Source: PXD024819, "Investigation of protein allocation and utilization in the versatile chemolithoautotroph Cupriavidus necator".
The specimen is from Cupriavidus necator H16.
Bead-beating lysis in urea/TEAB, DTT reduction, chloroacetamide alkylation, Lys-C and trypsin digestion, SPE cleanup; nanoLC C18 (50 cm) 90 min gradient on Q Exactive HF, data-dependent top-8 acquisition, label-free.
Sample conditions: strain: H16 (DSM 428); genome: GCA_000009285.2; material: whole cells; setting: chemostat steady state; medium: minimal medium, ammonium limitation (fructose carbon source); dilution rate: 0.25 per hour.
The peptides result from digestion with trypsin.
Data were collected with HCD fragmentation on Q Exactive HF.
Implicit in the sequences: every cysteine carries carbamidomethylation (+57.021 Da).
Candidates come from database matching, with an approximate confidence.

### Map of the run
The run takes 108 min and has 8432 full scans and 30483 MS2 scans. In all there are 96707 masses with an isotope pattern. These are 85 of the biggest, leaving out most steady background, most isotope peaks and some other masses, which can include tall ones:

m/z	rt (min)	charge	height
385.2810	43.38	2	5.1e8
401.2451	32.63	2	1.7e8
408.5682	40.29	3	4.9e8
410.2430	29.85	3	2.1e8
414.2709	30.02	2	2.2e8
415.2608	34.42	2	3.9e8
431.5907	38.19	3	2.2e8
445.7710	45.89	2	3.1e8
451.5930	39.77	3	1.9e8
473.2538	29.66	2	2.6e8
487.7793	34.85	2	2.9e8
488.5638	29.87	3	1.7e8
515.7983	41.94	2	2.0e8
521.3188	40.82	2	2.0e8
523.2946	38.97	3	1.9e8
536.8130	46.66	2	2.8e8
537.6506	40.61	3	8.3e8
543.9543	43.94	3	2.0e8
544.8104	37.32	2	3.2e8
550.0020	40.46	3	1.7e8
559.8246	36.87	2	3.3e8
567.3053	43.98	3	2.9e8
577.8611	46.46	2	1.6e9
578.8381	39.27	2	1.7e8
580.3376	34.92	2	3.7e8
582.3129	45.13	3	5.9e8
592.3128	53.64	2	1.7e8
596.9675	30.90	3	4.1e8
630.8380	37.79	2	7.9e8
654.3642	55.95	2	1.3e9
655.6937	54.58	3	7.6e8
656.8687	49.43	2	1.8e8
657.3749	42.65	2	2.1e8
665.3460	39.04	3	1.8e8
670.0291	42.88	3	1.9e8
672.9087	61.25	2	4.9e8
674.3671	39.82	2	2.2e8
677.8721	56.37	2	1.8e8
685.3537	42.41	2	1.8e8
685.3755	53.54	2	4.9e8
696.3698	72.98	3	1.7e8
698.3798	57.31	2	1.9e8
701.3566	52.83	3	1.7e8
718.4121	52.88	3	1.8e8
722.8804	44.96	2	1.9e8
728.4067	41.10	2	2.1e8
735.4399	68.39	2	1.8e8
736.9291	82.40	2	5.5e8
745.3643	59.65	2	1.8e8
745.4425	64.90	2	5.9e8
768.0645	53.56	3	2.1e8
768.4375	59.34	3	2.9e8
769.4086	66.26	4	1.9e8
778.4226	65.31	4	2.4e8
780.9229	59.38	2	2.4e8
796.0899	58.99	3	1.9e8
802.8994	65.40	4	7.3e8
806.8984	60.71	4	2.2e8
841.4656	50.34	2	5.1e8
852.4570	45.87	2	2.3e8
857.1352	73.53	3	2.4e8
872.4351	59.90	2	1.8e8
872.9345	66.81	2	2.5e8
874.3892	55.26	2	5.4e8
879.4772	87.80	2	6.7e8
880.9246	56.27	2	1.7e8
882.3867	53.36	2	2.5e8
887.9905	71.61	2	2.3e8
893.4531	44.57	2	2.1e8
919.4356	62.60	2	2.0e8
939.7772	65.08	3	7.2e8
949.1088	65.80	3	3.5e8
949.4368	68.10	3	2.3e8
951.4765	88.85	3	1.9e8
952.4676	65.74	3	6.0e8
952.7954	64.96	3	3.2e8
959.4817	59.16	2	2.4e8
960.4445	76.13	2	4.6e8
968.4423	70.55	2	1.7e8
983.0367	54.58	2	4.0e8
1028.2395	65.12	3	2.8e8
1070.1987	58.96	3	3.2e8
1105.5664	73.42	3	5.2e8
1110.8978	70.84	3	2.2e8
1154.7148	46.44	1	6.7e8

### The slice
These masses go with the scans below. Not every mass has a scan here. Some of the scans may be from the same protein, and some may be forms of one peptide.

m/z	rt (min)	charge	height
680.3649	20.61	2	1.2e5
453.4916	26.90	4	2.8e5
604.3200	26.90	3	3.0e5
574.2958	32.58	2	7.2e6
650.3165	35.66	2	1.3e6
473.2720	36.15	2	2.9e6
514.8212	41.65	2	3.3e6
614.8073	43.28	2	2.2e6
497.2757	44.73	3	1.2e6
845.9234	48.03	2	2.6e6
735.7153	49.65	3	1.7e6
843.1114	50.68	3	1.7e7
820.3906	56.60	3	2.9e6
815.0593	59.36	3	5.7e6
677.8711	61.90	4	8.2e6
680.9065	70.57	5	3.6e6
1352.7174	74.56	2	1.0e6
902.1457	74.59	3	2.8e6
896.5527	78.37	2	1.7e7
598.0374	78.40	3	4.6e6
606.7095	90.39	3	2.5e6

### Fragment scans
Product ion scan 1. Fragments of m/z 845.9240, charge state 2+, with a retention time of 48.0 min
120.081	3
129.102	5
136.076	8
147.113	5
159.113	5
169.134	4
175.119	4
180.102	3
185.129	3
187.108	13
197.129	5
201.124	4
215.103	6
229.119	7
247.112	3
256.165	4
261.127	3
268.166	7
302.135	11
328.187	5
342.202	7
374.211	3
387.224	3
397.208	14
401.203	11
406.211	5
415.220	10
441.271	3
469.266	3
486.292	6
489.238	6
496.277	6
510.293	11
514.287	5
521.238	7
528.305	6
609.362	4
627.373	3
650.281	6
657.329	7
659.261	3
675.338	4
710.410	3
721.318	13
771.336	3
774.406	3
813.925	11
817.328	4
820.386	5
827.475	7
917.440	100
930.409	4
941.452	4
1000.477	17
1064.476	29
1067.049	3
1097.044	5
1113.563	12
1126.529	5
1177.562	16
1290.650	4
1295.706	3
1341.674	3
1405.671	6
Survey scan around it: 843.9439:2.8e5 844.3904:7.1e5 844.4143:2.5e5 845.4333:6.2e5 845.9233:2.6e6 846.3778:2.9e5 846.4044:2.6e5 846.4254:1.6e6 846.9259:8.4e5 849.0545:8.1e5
Fragment matches:
147.113 y1 +K
406.211 y3 +CV
521.238 y4 +D
650.281 y5 +E
721.318 y6 +A
820.386 y7 +V
917.440 y8 +P
1064.476 y9 +M[Oxidation]
1177.562 y10 +L
1290.650 y11 +L
1405.671 y12 +D
187.108 b2 +VS
401.203 b4 +VD
514.287 b5 +L
627.373 b6 +L
774.406 b7 +M[Oxidation]
129.102 y1-H2O
1000.477 y9-CH4SO
1113.563 y10-CH4SO
1341.674 y12-CH4SO
268.166 b3-H2O
496.277 b5-H2O
609.362 b6-H2O
710.410 b7-CH4SO
159.113 a2
486.292 a5
813.925 p-CH4SO++
169.134 internal-PV-CO
197.129 internal-PV
201.124 internal-DL-CO
215.103 internal-VD
229.119 internal-DL
261.127 internal-LM[Oxidation]
302.135 internal-SVD
328.187 internal-VDL
342.202 internal-DLL
374.211 internal-LLM[Oxidation]
397.208 internal-PVAE
415.220 internal-SVDL
441.271 internal-VDLL
489.238 internal-DLLM[Oxidation]
ID: VSVDLLM[Oxidation]PVAEDCVK [99%]
Protein: Delta-aminolevulinic acid dehydratase (hemB, Q0K650)

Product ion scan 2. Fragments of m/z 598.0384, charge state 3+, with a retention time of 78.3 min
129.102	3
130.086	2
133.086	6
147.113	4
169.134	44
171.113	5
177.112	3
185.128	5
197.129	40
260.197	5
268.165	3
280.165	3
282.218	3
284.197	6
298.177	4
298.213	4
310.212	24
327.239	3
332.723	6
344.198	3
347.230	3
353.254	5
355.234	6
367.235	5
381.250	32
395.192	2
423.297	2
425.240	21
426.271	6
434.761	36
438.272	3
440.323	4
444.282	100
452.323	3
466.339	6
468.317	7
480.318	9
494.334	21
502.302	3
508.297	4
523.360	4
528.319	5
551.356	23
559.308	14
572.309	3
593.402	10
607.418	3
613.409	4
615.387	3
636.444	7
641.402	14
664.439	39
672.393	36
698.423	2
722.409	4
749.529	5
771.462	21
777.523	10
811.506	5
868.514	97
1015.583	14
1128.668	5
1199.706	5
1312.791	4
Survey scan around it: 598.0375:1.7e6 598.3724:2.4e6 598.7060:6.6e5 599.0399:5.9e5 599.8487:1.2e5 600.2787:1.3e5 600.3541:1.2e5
Fragment matches:
147.113 y1 +K
260.197 y2 +L
347.230 y3 +S
444.282 y4 +P
559.308 y5 +D
672.393 y6 +I
771.462 y7 +V
868.514 y8 +P
434.761 y8++
1015.583 y9 +F
508.297 y9++
1128.668 y10 +L
1199.706 y11 +A
1312.791 y12 +I
811.506 y15++ +IPV
171.113 b2 +LG
284.197 b3 +I
381.250 b4 +P
480.318 b5 +V
593.402 b6 +I
664.439 b7 +A
777.523 b8 +L
129.102 y1-H2O
130.086 y1-NH3
426.271 y4-H2O
353.254 a4
452.323 a5
636.444 a7
749.529 a8
169.134 internal-PV-CO
185.128 internal-IA
197.129 internal-PV
268.165 internal-GIP
280.165 internal-PSL-H2O
298.177 internal-PSL
298.213 internal-IAL
310.212 internal-IPV
344.198 internal-FPV
367.235 internal-GIPV
423.297 internal-IPVI
425.240 internal-PVID
494.334 internal-PVIAL
641.402 internal-PVIALF
ID: LGIPVIALFPVIDPSLK [50%] / LGIPVLALFPVIDPSLK [50%]
Protein: Delta-aminolevulinic acid dehydratase (hemB, Q0K650)

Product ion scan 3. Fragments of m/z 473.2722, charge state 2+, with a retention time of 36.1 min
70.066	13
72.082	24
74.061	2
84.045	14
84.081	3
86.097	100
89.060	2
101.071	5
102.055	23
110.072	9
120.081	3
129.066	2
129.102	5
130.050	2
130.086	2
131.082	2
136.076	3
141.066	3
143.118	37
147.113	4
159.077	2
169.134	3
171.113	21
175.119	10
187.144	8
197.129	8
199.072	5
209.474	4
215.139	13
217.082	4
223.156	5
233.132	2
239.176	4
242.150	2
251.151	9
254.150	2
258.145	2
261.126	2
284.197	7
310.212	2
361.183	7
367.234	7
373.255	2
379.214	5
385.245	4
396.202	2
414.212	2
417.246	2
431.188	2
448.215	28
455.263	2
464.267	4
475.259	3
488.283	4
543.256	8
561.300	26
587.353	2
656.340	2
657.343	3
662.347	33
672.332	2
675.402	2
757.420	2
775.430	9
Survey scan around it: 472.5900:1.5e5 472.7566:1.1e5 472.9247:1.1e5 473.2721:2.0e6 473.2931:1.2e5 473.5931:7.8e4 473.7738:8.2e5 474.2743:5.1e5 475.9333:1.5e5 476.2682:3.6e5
Fragment matches:
175.119 y1 +R
361.183 y3 +GE
448.215 y4 +S
561.300 y5 +I
662.347 y6 +T
775.430 y7 +L
171.113 b2 +GL
284.197 b3 +L
385.245 b4 +T
431.188 y4-NH3
757.420 y7-H2O
379.214 y7-H2O++
367.234 b4-H2O
143.118 a2
464.267 p-H2O++
187.144 internal-LT-CO
197.129 internal-LT-H2O
215.139 internal-LT
258.145 internal-ISG
74.061 immonium T
84.045 immonium E-H2O
86.097 immonium L/I
102.055 immonium E
ID: GLLTISGER [99%]
Protein: Hsp20/alpha crystallin family protein (ibpA1, Q0KBR3)

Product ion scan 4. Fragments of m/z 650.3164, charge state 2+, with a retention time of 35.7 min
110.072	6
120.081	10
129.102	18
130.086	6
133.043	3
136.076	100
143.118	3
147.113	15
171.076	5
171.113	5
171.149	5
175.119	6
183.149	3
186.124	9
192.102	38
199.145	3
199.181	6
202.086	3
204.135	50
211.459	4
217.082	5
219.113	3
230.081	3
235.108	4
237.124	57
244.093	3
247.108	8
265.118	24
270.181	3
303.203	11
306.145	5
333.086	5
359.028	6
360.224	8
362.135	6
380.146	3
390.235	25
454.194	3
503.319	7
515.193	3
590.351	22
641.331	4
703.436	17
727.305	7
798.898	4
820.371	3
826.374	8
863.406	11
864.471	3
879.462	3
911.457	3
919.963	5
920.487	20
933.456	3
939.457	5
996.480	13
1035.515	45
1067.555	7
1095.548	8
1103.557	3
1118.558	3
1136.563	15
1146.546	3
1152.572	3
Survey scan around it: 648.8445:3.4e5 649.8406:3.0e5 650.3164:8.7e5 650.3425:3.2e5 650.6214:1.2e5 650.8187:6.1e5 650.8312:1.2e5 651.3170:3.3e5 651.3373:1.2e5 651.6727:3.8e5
Fragment matches:
147.113 y1 +K
204.135 y2 +G
303.203 y3 +V
390.235 y4 +S
503.319 y5 +I
590.351 y6 +S
703.436 y7 +L
920.487 y9 +GC
1035.515 y10 +N[Deamidated]
1136.563 y11 +T
265.118 b2 +YT
380.146 b3 +N[Deamidated]
129.102 y1-H2O
130.086 y1-NH3
186.124 y2-H2O
1118.558 y11-H2O
247.108 b2-H2O
362.135 b3-H2O
237.124 a2
217.082 internal-TN[Deamidated]
333.086 internal-N[Deamidated]GC
133.043 immonium C(cam)
136.076 immonium Y
ID: YTN[Deamidated]GCLSISVGK [99%]
Protein: Hsp20/alpha crystallin family protein (ibpA1, Q0KBR3)

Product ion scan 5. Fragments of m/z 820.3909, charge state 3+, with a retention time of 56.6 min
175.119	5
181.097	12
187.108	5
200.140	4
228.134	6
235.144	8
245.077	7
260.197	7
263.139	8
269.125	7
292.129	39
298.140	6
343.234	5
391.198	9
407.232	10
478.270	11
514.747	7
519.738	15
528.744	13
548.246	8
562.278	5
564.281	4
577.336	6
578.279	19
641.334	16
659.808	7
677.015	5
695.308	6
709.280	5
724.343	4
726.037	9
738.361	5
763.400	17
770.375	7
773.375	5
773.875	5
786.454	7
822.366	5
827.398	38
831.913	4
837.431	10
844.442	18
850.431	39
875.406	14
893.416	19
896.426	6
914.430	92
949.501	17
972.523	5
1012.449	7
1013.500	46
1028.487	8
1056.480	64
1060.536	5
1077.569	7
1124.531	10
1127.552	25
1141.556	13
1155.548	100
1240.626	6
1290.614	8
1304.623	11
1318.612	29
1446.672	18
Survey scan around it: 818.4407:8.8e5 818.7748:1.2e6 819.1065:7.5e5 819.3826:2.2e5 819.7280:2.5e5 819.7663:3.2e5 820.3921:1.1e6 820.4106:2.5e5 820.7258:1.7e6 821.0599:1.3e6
Fragment matches:
260.197 y2 +LK
407.232 y3 +M[Oxidation]
478.270 y4 +A
641.334 y5 +Y
770.375 y6 +E
827.398 y7 +G
914.430 y8 +S
1013.500 y9 +V
1141.556 y10 +Q
1304.623 y11 +Y
245.077 b2 +DE
548.246 b4 +FR
893.416 b7 +FPT
1056.480 b8 +Y
528.744 b8++
1155.548 b9 +V
578.279 b9++
1318.612 b10 +Y
659.808 b10++
1446.672 b11 +Q
773.375 b12++ +V
343.234 y3-CH4SO
577.336 y5-CH4SO
763.400 y7-CH4SO
850.431 y8-CH4SO
896.426 y8-H2O
949.501 y9-CH4SO
1124.531 y10-NH3
562.278 y10-H2O++
1240.626 y11-CH4SO
875.406 b7-H2O
519.738 b8-H2O++
1028.487 a8
1127.552 a9
1290.614 a10
187.108 internal-VS
200.140 internal-QV-CO
228.134 internal-QV
235.144 internal-YV-CO
263.139 internal-YV
292.129 internal-YQ
391.198 internal-VYQ
773.875 b12++ isotope
ID: DEFRFPTYVYQVSGEYAM[Oxidation]LK [99%]
Protein: Delta-aminolevulinic acid dehydratase (hemB, Q0K650)

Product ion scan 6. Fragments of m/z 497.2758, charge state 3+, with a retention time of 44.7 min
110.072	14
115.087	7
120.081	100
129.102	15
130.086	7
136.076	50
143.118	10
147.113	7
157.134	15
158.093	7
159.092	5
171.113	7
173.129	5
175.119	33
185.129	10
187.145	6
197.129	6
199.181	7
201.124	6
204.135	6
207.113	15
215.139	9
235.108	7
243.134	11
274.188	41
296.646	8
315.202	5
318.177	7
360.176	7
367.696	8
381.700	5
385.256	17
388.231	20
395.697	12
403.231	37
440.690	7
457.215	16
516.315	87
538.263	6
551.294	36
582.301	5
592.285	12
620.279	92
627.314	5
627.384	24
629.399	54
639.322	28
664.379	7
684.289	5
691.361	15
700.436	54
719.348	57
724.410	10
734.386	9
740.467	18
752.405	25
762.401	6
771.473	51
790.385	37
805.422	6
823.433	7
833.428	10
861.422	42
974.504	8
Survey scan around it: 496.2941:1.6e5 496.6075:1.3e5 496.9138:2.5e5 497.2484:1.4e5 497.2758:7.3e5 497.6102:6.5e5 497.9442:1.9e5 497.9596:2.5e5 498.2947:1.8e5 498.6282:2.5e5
Fragment matches:
175.119 y1 +R
274.188 y2 +V
403.231 y3 +E
516.315 y4 +L
629.399 y5 +L
315.202 y5++
700.436 y6 +A
771.473 y7 +A
457.215 b4
620.279 b5 +Y
719.348 b6 +V
360.176 b6++
790.385 b7 +A
395.697 b7++
861.422 b8 +A
974.504 b9 +L
158.093 y1-NH3
592.285 a5
833.428 a8
143.118 internal-VA-CO
157.134 internal-AL-CO
171.113 internal-VA
185.129 internal-AL
207.113 internal-AY-CO
215.139 internal-LE-CO
235.108 internal-AY
243.134 internal-LE
136.076 immonium Y
ID: NRDAYVAALLEVR [99%]
Protein: IclR family transcriptional regulator (H16_B0412, Q0K463)
Likely co-fragmented peptide: ARPAADGILELPLR (3+), giving y3 385.256, b6 582.301, y5 627.384, b7 639.322, y6 740.467, b8 752.405

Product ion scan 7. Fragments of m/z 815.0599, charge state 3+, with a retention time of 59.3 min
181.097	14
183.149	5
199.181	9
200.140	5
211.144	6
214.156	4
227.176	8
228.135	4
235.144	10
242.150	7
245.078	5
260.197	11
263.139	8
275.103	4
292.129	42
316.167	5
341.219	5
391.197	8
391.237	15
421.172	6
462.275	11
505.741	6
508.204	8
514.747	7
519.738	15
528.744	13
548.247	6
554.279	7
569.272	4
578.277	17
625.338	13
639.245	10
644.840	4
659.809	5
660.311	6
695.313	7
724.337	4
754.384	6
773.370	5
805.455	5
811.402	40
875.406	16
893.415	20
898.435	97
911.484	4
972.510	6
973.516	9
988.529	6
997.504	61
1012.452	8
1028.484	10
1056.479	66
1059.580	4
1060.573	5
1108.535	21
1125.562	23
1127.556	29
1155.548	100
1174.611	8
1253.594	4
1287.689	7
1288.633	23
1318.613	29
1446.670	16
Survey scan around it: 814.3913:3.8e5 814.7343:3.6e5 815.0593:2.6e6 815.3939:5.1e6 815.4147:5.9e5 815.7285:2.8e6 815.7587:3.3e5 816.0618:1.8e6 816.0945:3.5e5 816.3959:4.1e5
Compared with scan 5, the neutral mass is about 15.99 Da lighter. The peaks in common include scan 5's b8++, b9, b9++, b10, b10++, b11, b12++ and y2. Moved by the same mass: that scan's y3 to 391.237, y4 to 462.275, y5 to 625.338, y6 to 754.384, y7 to 811.402.
Fragment matches:
260.197 y2 +LK
391.237 y3 +M
462.275 y4 +A
625.338 y5 +Y
754.384 y6 +E
811.402 y7 +G
898.435 y8 +S
997.504 y9 +V
1125.562 y10 +Q
1288.633 y11 +Y
245.078 b2 +DE
548.247 b4 +FR
695.313 b5 +F
893.415 b7 +PT
1056.479 b8 +Y
528.744 b8++
1155.548 b9 +V
578.277 b9++
1318.613 b10 +Y
659.809 b10++
1446.670 b11 +Q
773.370 b12++ +V
1108.535 y10-NH3
554.279 y10-H2O++
875.406 b7-H2O
519.738 b8-H2O++
569.272 b9-H2O++
1028.484 a8
1127.556 a9
200.140 internal-QV-CO
228.135 internal-QV
235.144 internal-YV-CO
263.139 internal-YV
292.129 internal-YQ
316.167 internal-AML
391.197 internal-VYQ
421.172 internal-GEYA
660.311 b10++ isotope
ID: DEFRFPTYVYQVSGEYAMLK [99%]
Protein: Delta-aminolevulinic acid dehydratase (hemB, Q0K650)

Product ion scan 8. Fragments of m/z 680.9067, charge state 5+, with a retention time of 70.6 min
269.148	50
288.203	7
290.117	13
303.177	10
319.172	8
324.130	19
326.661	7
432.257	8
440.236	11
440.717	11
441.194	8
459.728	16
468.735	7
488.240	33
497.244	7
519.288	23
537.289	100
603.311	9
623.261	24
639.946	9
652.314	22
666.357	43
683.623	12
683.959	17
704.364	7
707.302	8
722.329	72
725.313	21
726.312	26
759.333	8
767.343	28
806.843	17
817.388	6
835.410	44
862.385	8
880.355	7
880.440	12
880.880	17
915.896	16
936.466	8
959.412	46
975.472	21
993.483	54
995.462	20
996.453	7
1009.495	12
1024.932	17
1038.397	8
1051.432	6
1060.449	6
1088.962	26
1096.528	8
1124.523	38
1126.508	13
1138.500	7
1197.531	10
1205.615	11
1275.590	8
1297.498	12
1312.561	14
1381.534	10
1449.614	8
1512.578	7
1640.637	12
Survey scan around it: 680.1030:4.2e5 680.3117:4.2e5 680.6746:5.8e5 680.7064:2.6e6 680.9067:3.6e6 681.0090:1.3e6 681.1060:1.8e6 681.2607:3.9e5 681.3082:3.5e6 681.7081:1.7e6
Fragment matches: no ion series assigned
ID: no reliable match

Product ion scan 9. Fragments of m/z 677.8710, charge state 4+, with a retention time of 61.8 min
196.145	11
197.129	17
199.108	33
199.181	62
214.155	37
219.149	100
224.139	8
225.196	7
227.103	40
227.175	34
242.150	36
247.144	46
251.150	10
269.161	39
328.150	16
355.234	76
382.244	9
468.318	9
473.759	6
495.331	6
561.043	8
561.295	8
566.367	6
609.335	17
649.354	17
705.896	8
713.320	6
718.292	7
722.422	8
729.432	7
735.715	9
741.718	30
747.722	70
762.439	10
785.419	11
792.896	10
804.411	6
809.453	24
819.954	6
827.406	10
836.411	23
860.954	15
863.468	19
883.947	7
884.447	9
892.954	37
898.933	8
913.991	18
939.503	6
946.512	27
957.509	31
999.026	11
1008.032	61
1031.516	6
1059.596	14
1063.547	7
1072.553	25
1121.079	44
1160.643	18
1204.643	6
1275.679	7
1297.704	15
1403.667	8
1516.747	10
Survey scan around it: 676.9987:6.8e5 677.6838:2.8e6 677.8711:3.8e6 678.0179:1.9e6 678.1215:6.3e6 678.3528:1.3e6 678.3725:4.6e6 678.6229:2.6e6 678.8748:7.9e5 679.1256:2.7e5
Fragment matches:
609.335 y5
722.422 y6 +L
809.453 y7 +S
946.512 y8 +H
473.759 y8++
1059.596 y9 +L
1160.643 y10 +T
1297.704 y11 +H
649.354 y11++
705.896 y12++ +L
762.439 y13++ +L
819.954 y14++ +D
863.468 y15++ +S
913.991 y16++ +T
957.509 y17++ +S
1008.032 y18++ +T
1072.553 y19++ +E
1121.079 y20++ +P
747.722 y20+++
785.419 y21+++ +L
227.175 b2 +LL
355.234 b3 +Q
468.318 b4 +L
999.026 y18-H2O++
1063.547 y19-H2O++
199.181 a2
199.108 internal-PE-CO
214.155 internal-LQ-CO
227.103 internal-PE
242.150 internal-LQ
251.150 internal-LH
328.150 internal-PET
ID: LLQLPETSTSDLLHTLHSLGYLTR [99%]
Protein: IclR family transcriptional regulator (H16_B0412, Q0K463)

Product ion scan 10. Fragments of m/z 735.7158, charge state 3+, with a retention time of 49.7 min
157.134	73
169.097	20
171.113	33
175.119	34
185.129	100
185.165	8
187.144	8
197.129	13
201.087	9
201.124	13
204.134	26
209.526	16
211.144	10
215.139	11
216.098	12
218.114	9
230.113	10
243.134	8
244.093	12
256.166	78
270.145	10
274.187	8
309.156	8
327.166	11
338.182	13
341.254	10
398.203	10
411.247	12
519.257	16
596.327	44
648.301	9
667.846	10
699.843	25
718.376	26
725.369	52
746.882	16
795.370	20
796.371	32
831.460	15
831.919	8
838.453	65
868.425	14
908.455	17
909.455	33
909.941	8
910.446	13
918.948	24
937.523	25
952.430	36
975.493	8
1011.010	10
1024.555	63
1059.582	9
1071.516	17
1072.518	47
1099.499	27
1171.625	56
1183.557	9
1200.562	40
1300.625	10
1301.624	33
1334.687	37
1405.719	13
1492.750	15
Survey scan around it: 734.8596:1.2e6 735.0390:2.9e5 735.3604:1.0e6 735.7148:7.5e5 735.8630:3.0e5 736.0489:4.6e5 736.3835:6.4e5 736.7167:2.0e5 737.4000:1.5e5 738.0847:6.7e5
Fragment matches:
175.119 y1 +R
274.187 y2 +V
411.247 y3 +H
596.327 y5 +GQ
725.369 y6 +E
838.453 y7 +L
937.523 y8 +V
1024.555 y9 +S
1171.625 y10 +F
1334.687 y11 +Y
667.846 y11++
1405.719 y12 +A
1492.750 y13 +S
746.882 y13++
868.425 y15++ +NE
918.948 y16++ +T
975.493 y17++ +L
1011.010 y18++ +A
185.129 b2 +LA
256.166 b3 +A
909.941 y16-H2O++
157.134 a2
187.144 internal-LT-CO
197.129 internal-LT-H2O
215.139 internal-LT
216.098 internal-TN
243.134 internal-LE
244.093 internal-NE
910.446 y16-H2O++ isotope
ID: LAALTNESAYFSVLEGQHVR [99%]
Protein: IclR family transcriptional regulator (H16_B0412, Q0K463)
Likely co-fragmented peptide: APTQYIFEWEGK (2+), giving b2 169.097, y2 204.134, b3 270.145, b4 398.203, y4 519.257, y5 648.301, y6 795.370, y7 908.455, y8 1071.516, y10 1300.625

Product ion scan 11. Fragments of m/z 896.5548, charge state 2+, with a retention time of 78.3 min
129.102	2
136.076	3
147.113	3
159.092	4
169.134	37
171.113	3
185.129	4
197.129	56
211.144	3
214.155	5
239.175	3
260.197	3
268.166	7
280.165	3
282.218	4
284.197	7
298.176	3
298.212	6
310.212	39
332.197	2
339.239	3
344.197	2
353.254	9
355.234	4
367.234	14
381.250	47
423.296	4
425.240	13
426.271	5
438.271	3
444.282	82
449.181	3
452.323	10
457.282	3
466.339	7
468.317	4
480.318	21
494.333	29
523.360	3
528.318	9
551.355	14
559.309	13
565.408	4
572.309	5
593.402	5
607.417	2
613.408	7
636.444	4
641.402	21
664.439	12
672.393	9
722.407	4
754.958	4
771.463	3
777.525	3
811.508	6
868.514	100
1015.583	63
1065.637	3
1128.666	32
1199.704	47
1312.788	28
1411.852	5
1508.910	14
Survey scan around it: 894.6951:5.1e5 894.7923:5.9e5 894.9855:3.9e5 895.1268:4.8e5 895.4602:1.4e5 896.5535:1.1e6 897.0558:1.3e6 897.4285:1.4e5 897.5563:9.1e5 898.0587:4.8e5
Fragment matches:
147.113 y1 +K
260.197 y2 +L
444.282 y4 +PS
559.309 y5 +D
672.393 y6 +I
771.463 y7 +V
868.514 y8 +P
1015.583 y9 +F
1128.666 y10 +L
1199.704 y11 +A
1312.788 y12 +I
1411.852 y13 +V
1508.910 y14 +P
754.958 y14++
171.113 b2 +LG
284.197 b3 +I
381.250 b4 +P
480.318 b5 +V
593.402 b6 +I
664.439 b7 +A
777.525 b8 +L
129.102 y1-H2O
426.271 y4-H2O
353.254 a4
452.323 a5
565.408 a6
636.444 a7
169.134 internal-PV-CO
185.129 internal-IA
197.129 internal-PV
211.144 internal-IP
268.166 internal-GIP
280.165 internal-PSL-H2O
298.176 internal-PSL
298.212 internal-IAL
310.212 internal-IPV
332.197 internal-ALF
344.197 internal-FPV
367.234 internal-GIPV
423.296 internal-IPVI
425.240 internal-PVID
457.282 internal-LFPV
494.333 internal-PVIAL
641.402 internal-PVIALF
ID: LGIPVIALFPVIDPSLK [50%] / LGIPVLALFPVIDPSLK [50%]
Protein: Delta-aminolevulinic acid dehydratase (hemB, Q0K650)

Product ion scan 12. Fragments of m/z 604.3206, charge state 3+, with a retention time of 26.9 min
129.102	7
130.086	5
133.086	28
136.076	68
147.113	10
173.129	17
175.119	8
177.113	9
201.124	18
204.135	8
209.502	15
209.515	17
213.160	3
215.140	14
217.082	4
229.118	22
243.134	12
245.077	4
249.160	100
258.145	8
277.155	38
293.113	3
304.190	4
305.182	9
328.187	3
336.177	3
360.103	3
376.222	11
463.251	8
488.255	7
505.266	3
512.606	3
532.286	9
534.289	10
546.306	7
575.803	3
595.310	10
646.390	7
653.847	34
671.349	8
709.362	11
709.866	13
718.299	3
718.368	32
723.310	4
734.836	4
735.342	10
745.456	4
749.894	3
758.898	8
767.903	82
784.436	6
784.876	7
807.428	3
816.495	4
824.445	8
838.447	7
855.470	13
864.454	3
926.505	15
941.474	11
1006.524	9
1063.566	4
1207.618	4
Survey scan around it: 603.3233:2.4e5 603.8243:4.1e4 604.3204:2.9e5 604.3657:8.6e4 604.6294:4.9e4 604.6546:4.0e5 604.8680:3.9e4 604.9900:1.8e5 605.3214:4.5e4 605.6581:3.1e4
Fragment matches:
147.113 y1 +K
204.135 y2 +G
305.182 y3 +T
463.251 y5 +SA
534.289 y6 +A
671.349 y7 +H
336.177 y7++
784.436 y8 +L
855.470 y9 +A
926.505 y10 +A
1063.566 y11 +H
532.286 y11++
575.803 y12++ +S
1207.618 y13 +G
653.847 y14++ +V
767.903 y16++ +VE
824.445 y17++ +I
277.155 b2 +YI
376.222 b3 +V
505.266 b4 +E
718.368 b14++
129.102 y1-H2O
130.086 y1-NH3
838.447 y9-NH3
595.310 y13-H2O++
758.898 y16-H2O++
709.362 b14-H2O++
249.160 a2
201.124 internal-VE-CO
213.160 internal-IV
229.118 internal-VE
328.187 internal-VEV
136.076 immonium Y
709.866 b14-H2O++ isotope
ID: YIVEVGSHAALHASATGK [99%]
Protein: IclR family transcriptional regulator (H16_B0412, Q0K463)

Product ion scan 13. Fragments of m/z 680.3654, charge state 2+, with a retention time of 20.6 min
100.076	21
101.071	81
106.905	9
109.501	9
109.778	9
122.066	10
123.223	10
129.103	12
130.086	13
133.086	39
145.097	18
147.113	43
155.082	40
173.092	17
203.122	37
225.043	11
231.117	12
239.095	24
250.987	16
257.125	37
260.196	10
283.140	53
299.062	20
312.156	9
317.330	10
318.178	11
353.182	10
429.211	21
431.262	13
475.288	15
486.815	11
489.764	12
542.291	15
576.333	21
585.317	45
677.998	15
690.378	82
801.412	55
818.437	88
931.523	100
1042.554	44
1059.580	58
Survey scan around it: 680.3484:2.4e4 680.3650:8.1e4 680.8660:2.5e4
Fragment matches:
147.113 y1 +K
260.196 y2 +L
475.288 y4 +SQ
576.333 y5 +T
690.378 y6 +N
818.437 y7 +Q
931.523 y8 +L
1059.580 y9 +Q
173.092 b2 +AT
429.211 b4 +QQ
542.291 b5 +L
129.103 y1-H2O
130.086 y1-NH3
801.412 y7-NH3
1042.554 y9-NH3
585.317 y10-H2O++
155.082 b2-H2O
283.140 b3-H2O
145.097 a2
257.125 internal-QQ
101.071 immonium Q
ID: ATQQLQNTSQLK [99%]
Protein: Large ribosomal subunit protein uL29 (rpmC, Q0K627)

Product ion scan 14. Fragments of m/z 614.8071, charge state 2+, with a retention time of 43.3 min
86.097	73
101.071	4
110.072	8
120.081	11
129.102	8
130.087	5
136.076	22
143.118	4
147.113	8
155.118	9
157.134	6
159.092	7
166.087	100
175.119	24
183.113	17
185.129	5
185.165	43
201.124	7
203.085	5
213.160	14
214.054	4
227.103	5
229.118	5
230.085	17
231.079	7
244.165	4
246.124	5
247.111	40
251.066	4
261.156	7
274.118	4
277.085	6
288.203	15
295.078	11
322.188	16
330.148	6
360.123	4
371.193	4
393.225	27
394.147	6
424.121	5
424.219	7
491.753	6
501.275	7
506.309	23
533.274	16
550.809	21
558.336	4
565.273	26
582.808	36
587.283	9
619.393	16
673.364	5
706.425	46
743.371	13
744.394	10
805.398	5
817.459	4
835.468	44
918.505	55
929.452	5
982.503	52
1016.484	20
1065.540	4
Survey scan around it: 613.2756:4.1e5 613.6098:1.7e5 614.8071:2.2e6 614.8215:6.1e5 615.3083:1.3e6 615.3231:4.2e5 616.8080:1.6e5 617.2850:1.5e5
Fragment matches:
175.119 y1 +R
322.188 y2 +F
393.225 y3 +A
506.309 y4 +L
619.393 y5 +L
706.425 y6 +S
835.468 y7 +E
982.503 y8 +M[Oxidation]
491.753 y8++
565.273 y9++ +M[Oxidation]
247.111 b2 +VM[Oxidation]
394.147 b3 +M[Oxidation]
817.459 y7-H2O
918.505 y8-CH4SO
1065.540 y9-CH4SO
533.274 y9-CH4SO++
183.113 b2-CH4SO
330.148 b3-CH4SO
582.808 p-CH4SO++
157.134 internal-LA-CO
185.129 internal-LA
201.124 internal-SL
277.085 internal-M[Oxidation]E
295.078 internal-M[Oxidation]M[Oxidation]
424.121 internal-M[Oxidation]M[Oxidation]E
86.097 immonium L/I
120.081 immonium F
ID: VM[Oxidation]M[Oxidation]ESLLAFR [99%]
Protein: Delta-aminolevulinic acid dehydratase (hemB, Q0K650)

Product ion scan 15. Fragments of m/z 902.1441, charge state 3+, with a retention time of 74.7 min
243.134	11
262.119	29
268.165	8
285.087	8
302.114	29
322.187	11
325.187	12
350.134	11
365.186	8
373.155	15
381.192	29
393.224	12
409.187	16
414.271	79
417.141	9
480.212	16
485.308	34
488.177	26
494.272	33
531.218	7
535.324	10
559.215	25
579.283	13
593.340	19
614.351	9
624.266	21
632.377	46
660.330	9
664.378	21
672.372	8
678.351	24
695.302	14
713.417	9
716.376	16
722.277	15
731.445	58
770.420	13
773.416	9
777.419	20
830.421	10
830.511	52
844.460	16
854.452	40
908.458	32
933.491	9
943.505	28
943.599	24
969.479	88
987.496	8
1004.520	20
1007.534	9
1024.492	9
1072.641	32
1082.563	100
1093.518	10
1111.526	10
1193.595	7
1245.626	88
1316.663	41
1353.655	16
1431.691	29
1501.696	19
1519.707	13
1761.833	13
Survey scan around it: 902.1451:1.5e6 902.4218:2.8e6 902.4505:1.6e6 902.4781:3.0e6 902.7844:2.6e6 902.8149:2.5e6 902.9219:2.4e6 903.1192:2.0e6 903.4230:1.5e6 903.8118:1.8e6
Fragment matches:
414.271 y4
485.308 y5 +A
632.377 y6 +F
731.445 y7 +V
830.511 y8 +V
943.599 y9 +I
1072.641 y10 +E
262.119 b3 +FGG
409.187 b4 +F
716.376 b7 +PPL
830.421 b8 +N
943.505 b9 +I
1519.707 b15
1761.833 b17 +IE
1501.696 b15-H2O
381.192 a4
268.165 internal-PGI
325.187 internal-PLN
535.324 internal-PPLNI
ID: FGGFPPLNIGTTDDSIEIVVFAPGIK [99%]
Protein: Hsp20/alpha crystallin family protein (ibpA1, Q0KBR3)
Likely co-fragmented peptide: FNAPVQIYAPFTYDAVMVVVDAM[Oxidation]K (3+), giving y3 365.186, y4 480.212, y5 579.283, y6 678.351, b7 770.420, y7 777.419, y8 908.458, b9 1004.520, y9 1007.534, y11 1193.595

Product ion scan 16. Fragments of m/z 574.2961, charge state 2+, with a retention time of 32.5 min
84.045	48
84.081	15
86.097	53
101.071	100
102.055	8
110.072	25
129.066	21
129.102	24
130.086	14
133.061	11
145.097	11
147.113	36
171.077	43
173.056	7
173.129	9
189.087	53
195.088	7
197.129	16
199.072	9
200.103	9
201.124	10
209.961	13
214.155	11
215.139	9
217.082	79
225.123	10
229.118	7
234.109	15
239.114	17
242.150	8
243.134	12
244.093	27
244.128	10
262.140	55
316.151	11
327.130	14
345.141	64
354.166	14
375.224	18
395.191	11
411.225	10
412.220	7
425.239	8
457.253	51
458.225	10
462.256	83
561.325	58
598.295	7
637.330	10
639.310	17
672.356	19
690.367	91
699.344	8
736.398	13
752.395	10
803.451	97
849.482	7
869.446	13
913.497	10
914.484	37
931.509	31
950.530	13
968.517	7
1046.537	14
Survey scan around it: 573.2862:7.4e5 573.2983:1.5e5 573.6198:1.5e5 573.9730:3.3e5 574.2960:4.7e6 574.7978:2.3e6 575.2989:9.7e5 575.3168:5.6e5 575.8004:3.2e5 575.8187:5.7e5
Fragment matches:
147.113 y1 +K
262.140 y2 +D
375.224 y3 +I
462.256 y4 +S
561.325 y5 +V
690.367 y6 +E
803.451 y7 +L
931.509 y8 +Q
1046.537 y9 +D
217.082 b2 +TD
345.141 b3 +Q
458.225 b4 +L
129.102 y1-H2O
130.086 y1-NH3
244.128 y2-H2O
672.356 y6-H2O
913.497 y8-H2O
914.484 y8-NH3
457.253 y8-H2O++
199.072 b2-H2O
327.130 b3-H2O
189.087 a2
173.129 internal-SI-CO
201.124 internal-SI
214.155 internal-QL-CO
215.139 internal-LE-CO
225.123 internal-LE-H2O
229.118 internal-EV
242.150 internal-QL
243.134 internal-LE
244.093 internal-DQ
316.151 internal-EVS
84.045 immonium E-H2O
84.081 immonium K-NH3
86.097 immonium L/I
101.071 immonium Q
102.055 immonium E
ID: TDQLEVSIDK [99%]
Protein: Hsp20/alpha crystallin family protein (ibpA1, Q0KBR3)

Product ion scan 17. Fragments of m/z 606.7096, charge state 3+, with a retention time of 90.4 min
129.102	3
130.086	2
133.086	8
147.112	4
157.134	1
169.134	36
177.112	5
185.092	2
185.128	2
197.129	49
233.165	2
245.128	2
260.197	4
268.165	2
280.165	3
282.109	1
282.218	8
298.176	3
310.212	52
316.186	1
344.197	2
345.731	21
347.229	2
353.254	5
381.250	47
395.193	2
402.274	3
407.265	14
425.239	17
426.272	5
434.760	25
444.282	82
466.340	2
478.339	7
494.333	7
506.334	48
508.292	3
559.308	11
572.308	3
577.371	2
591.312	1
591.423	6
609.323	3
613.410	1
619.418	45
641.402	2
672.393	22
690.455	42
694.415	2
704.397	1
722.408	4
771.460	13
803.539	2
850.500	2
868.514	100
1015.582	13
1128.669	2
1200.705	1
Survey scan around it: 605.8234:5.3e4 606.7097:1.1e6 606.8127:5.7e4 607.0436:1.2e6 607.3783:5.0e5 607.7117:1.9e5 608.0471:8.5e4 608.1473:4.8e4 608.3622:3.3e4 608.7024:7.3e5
Fragment matches:
147.112 y1 +K
260.197 y2 +L
347.229 y3 +S
444.282 y4 +P
559.308 y5 +D
672.393 y6 +I
771.460 y7 +V
868.514 y8 +P
434.760 y8++
1015.582 y9 +F
508.292 y9++
1128.669 y10 +L
197.129 b2 +[Delta:H(2)C(2)]-LG
310.212 b3 +I
407.265 b4 +P
506.334 b5 +V
619.418 b6 +I
690.455 b7 +A
803.539 b8 +L
129.102 y1-H2O
130.086 y1-NH3
426.272 y4-H2O
850.500 y8-H2O
169.134 a2
282.218 a3
478.339 a5
591.423 a6
157.134 internal-IA-CO
185.092 internal-PS
185.128 internal-IA
245.128 internal-FP
268.165 internal-GIP
280.165 internal-PSL-H2O
298.176 internal-PSL
344.197 internal-FPV
381.250 internal-PVIA
425.239 internal-PVID
494.333 internal-PVIAL
609.323 internal-PVIDPS
641.402 internal-PVIALF
ID: [Delta:H(2)C(2)]-LGIPVIALFPVIDPSLK [45%] / [Delta:H(2)C(2)]-LGIPVLALFPVIDPSLK [45%]
Protein: Delta-aminolevulinic acid dehydratase (hemB, Q0K650)

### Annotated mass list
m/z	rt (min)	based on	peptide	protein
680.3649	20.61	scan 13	ATQQLQNTSQLK	rpmC
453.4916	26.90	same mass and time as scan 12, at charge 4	YIVEVGSHAALHASATGK	IclR family transcriptional regulator (Q0K463)
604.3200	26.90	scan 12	YIVEVGSHAALHASATGK	IclR family transcriptional regulator (Q0K463)
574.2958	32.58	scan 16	TDQLEVSIDK	ibpA1
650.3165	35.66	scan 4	YTN[Deamidated]GCLSISVGK	ibpA1
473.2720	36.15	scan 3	GLLTISGER	ibpA1
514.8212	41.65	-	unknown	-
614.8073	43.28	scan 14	VM[Oxidation]M[Oxidation]ESLLAFR	hemB
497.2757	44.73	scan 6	NRDAYVAALLEVR	IclR family transcriptional regulator (Q0K463)
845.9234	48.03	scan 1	VSVDLLM[Oxidation]PVAEDCVK	hemB
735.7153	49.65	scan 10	LAALTNESAYFSVLEGQHVR	IclR family transcriptional regulator (Q0K463)
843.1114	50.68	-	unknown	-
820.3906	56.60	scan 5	DEFRFPTYVYQVSGEYAM[Oxidation]LK	hemB
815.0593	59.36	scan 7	DEFRFPTYVYQVSGEYAMLK	hemB
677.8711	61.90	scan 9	LLQLPETSTSDLLHTLHSLGYLTR	IclR family transcriptional regulator (Q0K463)
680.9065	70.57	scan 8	unknown	-
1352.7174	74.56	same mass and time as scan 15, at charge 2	FGGFPPLNIGTTDDSIEIVVFAPGIK	ibpA1
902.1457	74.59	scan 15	FGGFPPLNIGTTDDSIEIVVFAPGIK	ibpA1
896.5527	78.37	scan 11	LGIPVIALFPVIDPSLK (I or L uncertain)	hemB
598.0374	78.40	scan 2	LGIPVIALFPVIDPSLK (I or L uncertain)	hemB
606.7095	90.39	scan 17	[Delta:H(2)C(2)]-LGIPVIALFPVIDPSLK (I or L uncertain)	hemB

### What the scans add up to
- Scans 1, 2, 5, 7, 11, 14 and 17: 4 peptides of Delta-aminolevulinic acid dehydratase (hemB, Q0K650). These scans cover residues 57-88, 268-287 and 300-309 of its 330 residues.
- Scans 3, 4, 15 and 16: 4 peptides of Hsp20/alpha crystallin family protein (ibpA1, Q0KBR3). These scans cover residues 37-81 and 123-134 of its 146 residues.
- Scans 6, 9, 10 and 12: 4 peptides of IclR family transcriptional regulator (H16_B0412, Q0K463). These scans cover residues 33-56, 93-112, 125-142 and 227-239 of its 246 residues.